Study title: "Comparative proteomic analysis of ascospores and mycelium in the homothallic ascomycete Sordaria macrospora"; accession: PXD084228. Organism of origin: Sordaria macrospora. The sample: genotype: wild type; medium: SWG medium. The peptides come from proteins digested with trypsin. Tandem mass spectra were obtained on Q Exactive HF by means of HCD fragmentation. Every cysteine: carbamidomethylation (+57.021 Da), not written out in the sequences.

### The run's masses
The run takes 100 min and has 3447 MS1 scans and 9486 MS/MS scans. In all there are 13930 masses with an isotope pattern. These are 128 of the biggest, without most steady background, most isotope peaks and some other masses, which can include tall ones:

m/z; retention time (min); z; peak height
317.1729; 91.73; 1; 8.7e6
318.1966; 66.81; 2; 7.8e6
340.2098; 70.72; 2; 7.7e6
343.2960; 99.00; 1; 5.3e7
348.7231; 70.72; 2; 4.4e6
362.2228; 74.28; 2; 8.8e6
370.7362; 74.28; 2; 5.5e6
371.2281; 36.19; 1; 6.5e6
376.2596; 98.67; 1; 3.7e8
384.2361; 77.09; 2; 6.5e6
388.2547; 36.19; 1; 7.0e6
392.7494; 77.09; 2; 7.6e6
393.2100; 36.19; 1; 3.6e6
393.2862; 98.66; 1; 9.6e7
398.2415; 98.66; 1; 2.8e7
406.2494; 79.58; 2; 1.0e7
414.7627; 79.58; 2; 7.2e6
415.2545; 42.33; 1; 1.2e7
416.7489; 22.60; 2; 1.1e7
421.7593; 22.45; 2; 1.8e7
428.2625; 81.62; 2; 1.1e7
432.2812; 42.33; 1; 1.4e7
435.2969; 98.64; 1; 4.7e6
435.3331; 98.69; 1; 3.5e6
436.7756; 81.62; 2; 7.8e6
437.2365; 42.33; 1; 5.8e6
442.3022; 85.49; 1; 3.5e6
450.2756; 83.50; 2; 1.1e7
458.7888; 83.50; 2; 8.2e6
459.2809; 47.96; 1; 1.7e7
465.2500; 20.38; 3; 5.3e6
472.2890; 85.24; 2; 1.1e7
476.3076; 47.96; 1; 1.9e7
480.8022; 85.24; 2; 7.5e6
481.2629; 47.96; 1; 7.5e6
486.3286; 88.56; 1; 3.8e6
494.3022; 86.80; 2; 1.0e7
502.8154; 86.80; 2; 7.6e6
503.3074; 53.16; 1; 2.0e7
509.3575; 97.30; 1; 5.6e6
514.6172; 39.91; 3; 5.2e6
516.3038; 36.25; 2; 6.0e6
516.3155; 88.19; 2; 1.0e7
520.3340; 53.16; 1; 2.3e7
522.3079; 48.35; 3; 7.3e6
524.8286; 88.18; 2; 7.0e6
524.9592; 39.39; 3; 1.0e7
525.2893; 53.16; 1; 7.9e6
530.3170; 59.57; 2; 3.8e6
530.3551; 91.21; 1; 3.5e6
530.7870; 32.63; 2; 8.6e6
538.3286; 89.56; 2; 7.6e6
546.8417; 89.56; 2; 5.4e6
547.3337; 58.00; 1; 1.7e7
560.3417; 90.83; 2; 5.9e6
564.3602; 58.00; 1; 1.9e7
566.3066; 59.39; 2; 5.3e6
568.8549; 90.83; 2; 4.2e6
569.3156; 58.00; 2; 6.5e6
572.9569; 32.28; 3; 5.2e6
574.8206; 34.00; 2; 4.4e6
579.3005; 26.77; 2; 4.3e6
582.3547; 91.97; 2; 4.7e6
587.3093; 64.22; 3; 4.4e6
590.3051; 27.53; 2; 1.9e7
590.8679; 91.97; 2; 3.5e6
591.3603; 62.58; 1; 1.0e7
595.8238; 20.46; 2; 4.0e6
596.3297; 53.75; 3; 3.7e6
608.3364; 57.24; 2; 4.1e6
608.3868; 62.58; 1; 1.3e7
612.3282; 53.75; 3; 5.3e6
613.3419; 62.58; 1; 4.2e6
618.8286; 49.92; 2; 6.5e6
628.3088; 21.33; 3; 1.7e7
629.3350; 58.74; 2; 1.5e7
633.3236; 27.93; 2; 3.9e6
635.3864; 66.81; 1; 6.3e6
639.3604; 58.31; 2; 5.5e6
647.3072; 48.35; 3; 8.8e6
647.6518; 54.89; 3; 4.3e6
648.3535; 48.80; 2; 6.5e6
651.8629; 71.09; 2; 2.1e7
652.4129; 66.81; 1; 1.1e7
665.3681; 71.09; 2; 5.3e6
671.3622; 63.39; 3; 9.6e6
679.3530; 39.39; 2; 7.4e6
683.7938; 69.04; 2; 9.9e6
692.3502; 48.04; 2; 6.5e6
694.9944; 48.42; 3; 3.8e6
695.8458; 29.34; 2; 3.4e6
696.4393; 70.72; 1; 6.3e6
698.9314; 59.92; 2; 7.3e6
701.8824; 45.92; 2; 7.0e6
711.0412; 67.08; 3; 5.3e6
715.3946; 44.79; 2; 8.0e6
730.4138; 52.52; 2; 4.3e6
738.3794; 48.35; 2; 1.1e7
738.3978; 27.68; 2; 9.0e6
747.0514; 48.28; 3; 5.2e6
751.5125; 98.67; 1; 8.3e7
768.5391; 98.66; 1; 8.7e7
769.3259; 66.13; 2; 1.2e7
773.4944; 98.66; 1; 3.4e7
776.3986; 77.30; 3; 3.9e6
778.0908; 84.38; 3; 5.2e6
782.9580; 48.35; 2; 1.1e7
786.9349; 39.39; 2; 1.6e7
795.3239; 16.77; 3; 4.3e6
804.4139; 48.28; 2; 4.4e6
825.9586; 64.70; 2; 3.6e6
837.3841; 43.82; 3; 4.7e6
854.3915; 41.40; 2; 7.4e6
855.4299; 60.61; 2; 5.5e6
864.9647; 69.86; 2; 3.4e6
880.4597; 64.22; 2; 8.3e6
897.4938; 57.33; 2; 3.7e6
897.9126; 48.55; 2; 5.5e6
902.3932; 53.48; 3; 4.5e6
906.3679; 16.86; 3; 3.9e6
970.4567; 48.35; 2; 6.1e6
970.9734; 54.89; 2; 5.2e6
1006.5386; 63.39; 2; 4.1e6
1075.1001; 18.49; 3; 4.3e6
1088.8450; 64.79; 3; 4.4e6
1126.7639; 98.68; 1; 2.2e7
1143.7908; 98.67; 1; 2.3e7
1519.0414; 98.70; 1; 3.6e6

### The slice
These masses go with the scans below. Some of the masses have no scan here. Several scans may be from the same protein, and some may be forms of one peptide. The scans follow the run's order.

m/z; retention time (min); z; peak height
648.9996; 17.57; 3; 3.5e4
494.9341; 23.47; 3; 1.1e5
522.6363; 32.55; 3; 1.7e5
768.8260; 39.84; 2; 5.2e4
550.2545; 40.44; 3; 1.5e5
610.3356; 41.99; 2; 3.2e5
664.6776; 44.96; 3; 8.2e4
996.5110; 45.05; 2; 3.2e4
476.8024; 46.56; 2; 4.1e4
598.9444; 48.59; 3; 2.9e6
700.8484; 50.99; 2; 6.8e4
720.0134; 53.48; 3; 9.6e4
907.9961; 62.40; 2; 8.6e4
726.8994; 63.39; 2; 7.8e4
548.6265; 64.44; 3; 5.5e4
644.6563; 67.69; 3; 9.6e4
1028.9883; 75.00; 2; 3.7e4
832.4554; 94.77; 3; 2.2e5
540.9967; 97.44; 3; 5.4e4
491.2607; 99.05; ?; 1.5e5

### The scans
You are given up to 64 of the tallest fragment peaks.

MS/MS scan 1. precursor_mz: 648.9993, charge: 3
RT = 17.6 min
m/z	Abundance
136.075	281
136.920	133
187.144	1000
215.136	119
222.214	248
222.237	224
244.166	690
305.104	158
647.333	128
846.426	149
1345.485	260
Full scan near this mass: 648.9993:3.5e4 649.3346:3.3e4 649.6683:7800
Ion assignments: 244.166 (y2 +PK), 647.333 (y7), 846.426 (y9 +AQ), 215.136 (b2 +TL), 187.144 (a2), 136.075 (imm(Y))
Likeliest peptide: TLDGRPAPQYAQSSSAAPK [0.60]; or anything else [0.40]
Source protein: UBX domain-containing protein 1 (SMACR_03176, A0A8S8ZYP6), if the peptide is right

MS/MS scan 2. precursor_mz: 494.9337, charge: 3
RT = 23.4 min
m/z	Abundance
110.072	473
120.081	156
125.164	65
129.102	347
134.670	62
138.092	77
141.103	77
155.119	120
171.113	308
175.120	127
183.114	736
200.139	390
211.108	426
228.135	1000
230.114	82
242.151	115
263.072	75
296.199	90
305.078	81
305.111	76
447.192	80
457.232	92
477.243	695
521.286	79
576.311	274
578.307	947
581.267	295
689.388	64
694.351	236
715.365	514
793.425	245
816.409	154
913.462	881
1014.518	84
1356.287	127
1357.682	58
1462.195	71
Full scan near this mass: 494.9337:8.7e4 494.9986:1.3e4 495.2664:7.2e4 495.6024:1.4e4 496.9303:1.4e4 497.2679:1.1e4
Ion assignments: 175.120 (y1 +R), 521.286 (y4 +AQF), 578.307 (y5 +G), 715.365 (y6 +H), 816.409 (y7 +T), 913.462 (y8 +P), 457.232 (y8++), 1014.518 (y9 +T), 228.135 (b2 +LN), 211.108 (b2-NH3), 200.139 (a2), 171.113 (int LG), 230.114 (int GAT), 242.151 (int LGA), 110.072 (imm(H)), 120.081 (imm(F))
Likeliest peptide: LNLGATPTHGAQFR [0.99]
Source protein: Coatomer subunit delta (SMACR_01924, A0A8S8ZHH7)
Apparently also in the isolation window: SQVHEIVLVGGSTR (3+, m/z 494.61): 477.243 (y5), 576.311 (y6), 581.267 (b5), 694.351 (b6), 793.425 (b7)

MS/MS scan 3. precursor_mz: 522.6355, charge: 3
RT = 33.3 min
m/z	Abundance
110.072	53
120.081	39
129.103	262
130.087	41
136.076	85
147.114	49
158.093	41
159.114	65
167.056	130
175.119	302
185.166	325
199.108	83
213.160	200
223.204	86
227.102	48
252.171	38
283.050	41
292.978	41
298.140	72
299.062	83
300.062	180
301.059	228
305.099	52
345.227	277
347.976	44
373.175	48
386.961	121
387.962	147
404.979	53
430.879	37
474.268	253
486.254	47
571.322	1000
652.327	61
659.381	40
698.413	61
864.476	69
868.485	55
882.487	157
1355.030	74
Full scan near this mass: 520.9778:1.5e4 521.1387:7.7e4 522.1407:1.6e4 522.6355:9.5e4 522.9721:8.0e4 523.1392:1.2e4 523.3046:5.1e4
Ion assignments: 175.119 (y1 +R), 345.227 (y3 +AV), 474.268 (y4 +E), 571.322 (y5 +P), 868.485 (y8 +PSL), 213.160 (b2 +IV), 698.413 (b6), 882.487 (b8 +PS), 158.093 (y1-NH3), 864.476 (b8-H2O), 185.166 (a2), 199.108 (int PE-CO), 227.102 (int PE), 298.140 (int PEA), 373.175 (int KED), 486.254 (int LKED)
Likeliest peptide: IVLKEDPSLPEAVR [0.99]
Source protein: asparagine--tRNA ligase (SMACR_02218, A0A8S8ZUV0)

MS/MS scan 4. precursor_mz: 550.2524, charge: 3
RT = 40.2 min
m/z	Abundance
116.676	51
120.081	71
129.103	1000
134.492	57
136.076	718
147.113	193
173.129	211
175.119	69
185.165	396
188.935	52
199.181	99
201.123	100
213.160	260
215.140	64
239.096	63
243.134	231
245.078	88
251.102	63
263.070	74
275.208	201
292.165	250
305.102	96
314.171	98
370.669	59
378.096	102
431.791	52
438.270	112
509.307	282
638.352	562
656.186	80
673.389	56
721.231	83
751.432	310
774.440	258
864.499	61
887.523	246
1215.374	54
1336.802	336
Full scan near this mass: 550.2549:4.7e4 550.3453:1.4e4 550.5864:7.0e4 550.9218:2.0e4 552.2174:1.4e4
Ion assignments: 147.113 (y1 +K), 275.208 (y2 +K), 438.270 (y3 +Y), 509.307 (y4 +A), 638.352 (y5 +E), 751.432 (y6 +I), 263.070 (b2 +M[Oxidation]D), 378.096 (b3 +D), 656.186 (b5 +YD), 129.103 (y1-H2O), 721.231 (b6-CH4SO), 314.171 (int IEA), 136.076 (imm(Y))
Likeliest peptide: M[Oxidation]DDYDELIEAYKK [0.99]
Source protein: asparagine--tRNA ligase (SMACR_02218, A0A8S8ZUV0)

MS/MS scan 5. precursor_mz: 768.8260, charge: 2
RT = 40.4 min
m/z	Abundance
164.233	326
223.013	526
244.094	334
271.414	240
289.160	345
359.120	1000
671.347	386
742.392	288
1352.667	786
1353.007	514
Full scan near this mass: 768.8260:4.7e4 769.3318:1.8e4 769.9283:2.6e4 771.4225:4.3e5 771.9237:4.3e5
Ion assignments: 289.160 (y2 +NR), 244.094 (b2 +DQ), 359.120 (b3 +D), 671.347 (y6-CH4SO)
Likeliest peptide: DQDAWDAAM[Oxidation]LDNR [0.90]
Source protein: asparagine--tRNA ligase (SMACR_02218, A0A8S8ZUV0)

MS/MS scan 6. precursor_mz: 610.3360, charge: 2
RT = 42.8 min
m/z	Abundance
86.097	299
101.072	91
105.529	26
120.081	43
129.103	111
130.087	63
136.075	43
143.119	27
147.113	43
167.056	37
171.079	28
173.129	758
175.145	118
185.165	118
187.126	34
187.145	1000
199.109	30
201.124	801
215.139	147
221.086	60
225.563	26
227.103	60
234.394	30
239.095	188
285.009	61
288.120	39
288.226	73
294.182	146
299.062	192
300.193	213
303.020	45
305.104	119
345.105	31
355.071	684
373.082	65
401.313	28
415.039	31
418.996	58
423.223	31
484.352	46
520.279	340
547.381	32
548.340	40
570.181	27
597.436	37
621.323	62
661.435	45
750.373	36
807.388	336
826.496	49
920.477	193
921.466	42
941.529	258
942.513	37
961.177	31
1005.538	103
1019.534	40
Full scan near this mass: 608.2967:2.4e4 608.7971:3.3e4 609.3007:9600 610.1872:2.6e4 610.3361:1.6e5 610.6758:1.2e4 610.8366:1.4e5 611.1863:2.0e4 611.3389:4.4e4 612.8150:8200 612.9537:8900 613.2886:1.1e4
Ion assignments: 147.113 (y1 +K), 294.182 (y2 +F), 423.223 (y3 +E), 520.279 (y4 +P), 621.323 (y5 +T), 750.373 (y6 +E), 807.388 (y7 +G), 920.477 (y8 +L), 1019.534 (y9 +V), 201.124 (b2 +SL), 300.193 (b3 +V), 129.103 (y1-H2O), 130.087 (y1-NH3), 173.129 (a2), 199.109 (int TP), 227.103 (int PE), 288.120 (int GET), 86.097 (imm(L/I)), 120.081 (imm(F))
Likeliest peptide: SLVLGETPEFK [0.99]
Source protein: UBX domain-containing protein 1 (SMACR_03176, A0A8S8ZYP6)

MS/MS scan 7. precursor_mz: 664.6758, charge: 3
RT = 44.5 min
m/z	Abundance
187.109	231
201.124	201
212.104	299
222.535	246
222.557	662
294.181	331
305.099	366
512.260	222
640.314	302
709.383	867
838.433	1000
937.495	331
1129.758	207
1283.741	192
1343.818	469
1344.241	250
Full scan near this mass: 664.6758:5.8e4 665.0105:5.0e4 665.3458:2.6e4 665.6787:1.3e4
Ion assignments: 294.181 (y2 +FK), 709.383 (y7), 838.433 (y8 +E), 937.495 (y9 +V), 187.109 (b2 +VS), 640.314 (int PPAM[Oxidation]VQ)
Likeliest peptide: VSPPAM[Oxidation]VQTQVEGGSTLFK [0.90]
Source protein: asparagine--tRNA ligase (SMACR_02218, A0A8S8ZUV0)

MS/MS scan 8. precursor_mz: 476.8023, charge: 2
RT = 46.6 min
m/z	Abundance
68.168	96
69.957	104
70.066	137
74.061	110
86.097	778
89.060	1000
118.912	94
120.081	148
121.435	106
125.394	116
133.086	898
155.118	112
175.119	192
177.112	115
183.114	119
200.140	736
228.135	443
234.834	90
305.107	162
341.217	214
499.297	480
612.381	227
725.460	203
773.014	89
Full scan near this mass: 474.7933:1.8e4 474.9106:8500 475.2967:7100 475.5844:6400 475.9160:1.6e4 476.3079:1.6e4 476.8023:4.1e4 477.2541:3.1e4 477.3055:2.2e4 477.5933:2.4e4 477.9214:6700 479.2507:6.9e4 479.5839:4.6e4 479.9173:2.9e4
Ion assignments: 175.119 (y1 +R), 499.297 (y5), 612.381 (y6 +L), 725.460 (y7 +I), 228.135 (b2 +NL), 341.217 (b3 +I), 200.140 (a2), 70.066 (imm(P)), 86.097 (imm(L/I))
Likeliest peptide: NLILPGIGR [0.99]
Source protein: NEDD8-activating enzyme E1 regulatory subunit (SMACR_03792, A0A8S9A5Z7)

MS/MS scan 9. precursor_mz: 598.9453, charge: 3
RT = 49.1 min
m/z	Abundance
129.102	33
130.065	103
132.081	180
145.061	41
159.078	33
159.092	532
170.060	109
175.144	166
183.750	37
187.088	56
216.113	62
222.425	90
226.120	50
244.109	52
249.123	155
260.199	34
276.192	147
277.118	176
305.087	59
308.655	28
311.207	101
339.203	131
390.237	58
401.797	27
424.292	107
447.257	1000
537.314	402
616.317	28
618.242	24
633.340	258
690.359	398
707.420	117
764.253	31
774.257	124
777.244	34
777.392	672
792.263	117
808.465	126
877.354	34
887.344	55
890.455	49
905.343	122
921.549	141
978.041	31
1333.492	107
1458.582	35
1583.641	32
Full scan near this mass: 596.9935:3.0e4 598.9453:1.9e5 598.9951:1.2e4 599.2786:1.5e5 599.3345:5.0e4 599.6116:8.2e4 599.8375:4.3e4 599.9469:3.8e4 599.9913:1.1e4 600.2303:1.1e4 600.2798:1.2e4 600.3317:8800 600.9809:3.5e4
Ion assignments: none made
Likeliest peptide: unidentified

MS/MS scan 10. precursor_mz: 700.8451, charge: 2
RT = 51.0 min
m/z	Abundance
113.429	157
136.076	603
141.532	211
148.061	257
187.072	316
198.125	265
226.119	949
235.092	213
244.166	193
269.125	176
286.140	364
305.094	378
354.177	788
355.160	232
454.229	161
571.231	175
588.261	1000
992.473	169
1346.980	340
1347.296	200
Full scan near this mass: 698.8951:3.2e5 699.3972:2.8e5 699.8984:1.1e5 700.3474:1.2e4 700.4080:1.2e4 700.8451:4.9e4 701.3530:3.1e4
Ion assignments: 148.061 (y1 +E), 235.092 (y2 +S), 588.261 (y5 +PQQ), 187.072 (b2 +EG), 286.140 (b3 +V), 571.231 (y5-NH3), 454.229 (b5-H2O), 354.177 (int PQQ), 355.160 (int EPQ)
Likeliest peptide: EGVVSVLEPQQSE [0.90]
Source protein: Pre-mRNA-processing factor 19 (SMACR_02058, A0A8S8ZQC8)

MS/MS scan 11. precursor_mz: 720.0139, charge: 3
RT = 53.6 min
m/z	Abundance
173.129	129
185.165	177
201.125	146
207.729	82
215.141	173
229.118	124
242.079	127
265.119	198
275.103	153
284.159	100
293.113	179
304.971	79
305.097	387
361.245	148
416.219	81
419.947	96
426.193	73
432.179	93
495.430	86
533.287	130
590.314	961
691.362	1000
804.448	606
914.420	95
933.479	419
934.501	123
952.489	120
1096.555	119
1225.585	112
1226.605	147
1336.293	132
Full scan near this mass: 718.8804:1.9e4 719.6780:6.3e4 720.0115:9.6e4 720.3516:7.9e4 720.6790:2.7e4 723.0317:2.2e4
Ion assignments: 361.245 (y3 +TLK), 533.287 (y5 +GD), 590.314 (y6 +G), 691.362 (y7 +T), 804.448 (y8 +L), 933.479 (y9 +E), 1096.555 (y10 +Y), 1225.585 (y11 +E), 242.079 (b3-H2O), 914.420 (b10-H2O), 173.129 (int TV-CO), 201.125 (int TV), 215.141 (int TL), 229.118 (int VE), 265.119 (int EY-CO), 275.103 (int EY-H2O), 293.113 (int EY)
Likeliest peptide: GSDGNSTLTVEYELTGGDTLK at M+1 [0.90]
Source protein: Coatomer subunit delta (SMACR_01924, A0A8S8ZHH7)

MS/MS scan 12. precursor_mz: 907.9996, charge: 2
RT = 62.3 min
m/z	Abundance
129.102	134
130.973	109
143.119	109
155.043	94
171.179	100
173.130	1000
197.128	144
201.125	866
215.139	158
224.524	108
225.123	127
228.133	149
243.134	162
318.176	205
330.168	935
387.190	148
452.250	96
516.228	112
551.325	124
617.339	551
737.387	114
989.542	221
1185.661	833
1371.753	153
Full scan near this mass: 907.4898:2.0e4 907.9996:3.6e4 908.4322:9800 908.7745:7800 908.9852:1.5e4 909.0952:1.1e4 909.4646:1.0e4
Ion assignments: 318.176 (y3 +GNK), 617.339 (y5 +WI), 989.542 (y9), 1185.661 (y11 +PV), 1371.753 (y13 +GE), 201.125 (b2 +SL), 330.168 (b3 +E), 129.102 (y1-H2O), 173.130 (a2), 197.128 (int PV), 215.139 (int LE-CO), 225.123 (int LE-H2O), 243.134 (int LE)
Likeliest peptide: SLEIGEPVTATVWIGNK at M+1 [0.90]
Source protein: Pre-mRNA-processing factor 19 (SMACR_02058, A0A8S8ZQC8)

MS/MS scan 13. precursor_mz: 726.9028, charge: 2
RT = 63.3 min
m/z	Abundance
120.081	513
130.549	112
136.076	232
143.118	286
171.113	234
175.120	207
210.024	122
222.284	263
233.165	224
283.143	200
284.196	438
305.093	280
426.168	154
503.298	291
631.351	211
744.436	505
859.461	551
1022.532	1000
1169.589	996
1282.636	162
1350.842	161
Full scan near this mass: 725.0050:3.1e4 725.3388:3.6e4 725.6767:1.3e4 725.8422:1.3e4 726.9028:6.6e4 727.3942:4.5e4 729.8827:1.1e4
Ion assignments: 175.120 (y1 +R), 503.298 (y4 +SLQ), 631.351 (y5 +Q), 744.436 (y6 +L), 859.461 (y7 +D), 1022.532 (y8 +Y), 1169.589 (y9 +F), 171.113 (b2 +GI), 284.196 (b3 +I), 143.118 (a2), 426.168 (int FYD), 120.081 (imm(F)), 136.076 (imm(Y))
Likeliest peptide: GIIFYDLQSLQR [0.90]
Source protein: Pre-mRNA-processing factor 19 (SMACR_02058, A0A8S8ZQC8)

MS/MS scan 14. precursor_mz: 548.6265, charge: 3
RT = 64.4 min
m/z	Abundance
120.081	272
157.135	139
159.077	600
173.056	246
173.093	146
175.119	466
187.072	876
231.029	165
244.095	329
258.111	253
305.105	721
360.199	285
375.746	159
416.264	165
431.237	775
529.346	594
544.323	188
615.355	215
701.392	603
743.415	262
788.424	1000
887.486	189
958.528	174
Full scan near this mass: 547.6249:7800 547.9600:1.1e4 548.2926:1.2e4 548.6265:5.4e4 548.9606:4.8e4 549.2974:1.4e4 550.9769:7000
Ion assignments: 175.119 (y1 +R), 416.264 (y3 +QL), 529.346 (y4 +L), 701.392 (y6 +GD), 788.424 (y7 +S), 887.486 (y8 +V), 958.528 (y9 +A), 173.056 (b2 +DG), 244.095 (b3 +A)
Likeliest peptide: DGALESLAVSGDLQLR [0.99]
Source protein: Coatomer subunit delta (SMACR_01924, A0A8S8ZHH7)

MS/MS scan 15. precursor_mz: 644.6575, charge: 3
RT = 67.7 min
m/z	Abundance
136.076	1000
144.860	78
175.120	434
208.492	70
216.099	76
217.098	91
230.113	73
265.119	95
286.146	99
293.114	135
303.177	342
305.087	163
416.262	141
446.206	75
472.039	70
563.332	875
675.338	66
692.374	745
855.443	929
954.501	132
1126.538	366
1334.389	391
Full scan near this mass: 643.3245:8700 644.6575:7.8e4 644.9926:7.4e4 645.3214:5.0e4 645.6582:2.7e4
Ion assignments: 175.120 (y1 +R), 303.177 (y2 +Q), 416.262 (y3 +I), 563.332 (y4 +F), 692.374 (y5 +E), 855.443 (y6 +Y), 954.501 (y7 +V), 1126.538 (y9 +GD), 286.146 (y2-NH3), 675.338 (y5-NH3), 446.206 (b4-H2O), 216.099 (int NT), 230.113 (int TQ), 265.119 (int YE-CO), 293.114 (int YE), 136.076 (imm(Y))
Likeliest peptide: FNTTQTIGDVYEFIQR [0.99]
Source protein: UBX domain-containing protein 1 (SMACR_03176, A0A8S8ZYP6)

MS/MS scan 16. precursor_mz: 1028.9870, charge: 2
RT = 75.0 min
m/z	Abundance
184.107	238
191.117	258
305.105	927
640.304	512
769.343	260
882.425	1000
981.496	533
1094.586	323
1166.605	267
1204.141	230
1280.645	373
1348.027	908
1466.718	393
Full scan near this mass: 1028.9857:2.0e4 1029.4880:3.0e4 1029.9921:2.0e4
Ion assignments: 640.304 (y5), 769.343 (y6 +E), 882.425 (y7 +L), 981.496 (y8 +V), 1094.586 (y9 +L), 1280.645 (y11 +DA), 1466.718 (y12 +W), 191.117 (a2)
Likeliest peptide: AFQDEWDALVLESYNTR [0.90]
Source protein: Pre-mRNA-processing factor 19 (SMACR_02058, A0A8S8ZQC8)

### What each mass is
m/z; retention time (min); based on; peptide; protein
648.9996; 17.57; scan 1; TLDGRPAPQYAQSSSAAPK (uncertain); UBX domain-containing protein 1 (A0A8S8ZYP6), if the peptide is right
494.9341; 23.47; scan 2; LNLGATPTHGAQFR; Coatomer subunit delta (A0A8S8ZHH7)
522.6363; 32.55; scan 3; IVLKEDPSLPEAVR; asparagine--tRNA ligase (A0A8S8ZUV0)
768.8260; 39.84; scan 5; DQDAWDAAM[Oxidation]LDNR; asparagine--tRNA ligase (A0A8S8ZUV0)
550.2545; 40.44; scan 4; M[Oxidation]DDYDELIEAYKK; asparagine--tRNA ligase (A0A8S8ZUV0)
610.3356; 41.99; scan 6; SLVLGETPEFK; UBX domain-containing protein 1 (A0A8S8ZYP6)
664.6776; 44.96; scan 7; VSPPAM[Oxidation]VQTQVEGGSTLFK; asparagine--tRNA ligase (A0A8S8ZUV0)
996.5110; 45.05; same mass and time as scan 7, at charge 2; VSPPAM[Oxidation]VQTQVEGGSTLFK; asparagine--tRNA ligase (A0A8S8ZUV0)
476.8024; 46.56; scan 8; NLILPGIGR; NEDD8-activating enzyme E1 regulatory subunit (A0A8S9A5Z7)
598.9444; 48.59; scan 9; unlabelled; -
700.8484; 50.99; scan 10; EGVVSVLEPQQSE; Pre-mRNA-processing factor 19 (A0A8S8ZQC8)
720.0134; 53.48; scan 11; GSDGNSTLTVEYELTGGDTLK at M+1; Coatomer subunit delta (A0A8S8ZHH7)
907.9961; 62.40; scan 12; SLEIGEPVTATVWIGNK at M+1; Pre-mRNA-processing factor 19 (A0A8S8ZQC8)
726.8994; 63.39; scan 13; GIIFYDLQSLQR; Pre-mRNA-processing factor 19 (A0A8S8ZQC8)
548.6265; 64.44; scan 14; DGALESLAVSGDLQLR; Coatomer subunit delta (A0A8S8ZHH7)
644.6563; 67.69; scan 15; FNTTQTIGDVYEFIQR; UBX domain-containing protein 1 (A0A8S8ZYP6)
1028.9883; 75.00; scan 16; AFQDEWDALVLESYNTR; Pre-mRNA-processing factor 19 (A0A8S8ZQC8)
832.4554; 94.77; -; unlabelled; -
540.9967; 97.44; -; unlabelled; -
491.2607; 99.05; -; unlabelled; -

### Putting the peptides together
- Scans 2, 11 and 14: 3 peptides of Coatomer subunit delta (SMACR_01924, A0A8S8ZHH7). These scans cover residues 292-307, 318-331 and 390-410 of its 513 residues.
- Scans 3, 4, 5 and 7: 4 peptides of asparagine--tRNA ligase (SMACR_02218, A0A8S8ZUV0). These scans cover residues 121-134, 251-263, 298-316 and 511-523 of its 580 residues.
- Scans 6 and 15: 2 peptides of UBX domain-containing protein 1 (SMACR_03176, A0A8S8ZYP6). These scans cover residues 370-385 and 410-420 of its 430 residues. Scan 1 may belong here too.
- Scans 10, 12, 13 and 16: 4 peptides of Pre-mRNA-processing factor 19 (SMACR_02058, A0A8S8ZQC8). These scans cover residues 75-91, 238-254, 303-314 and 469-481 of its 481 residues.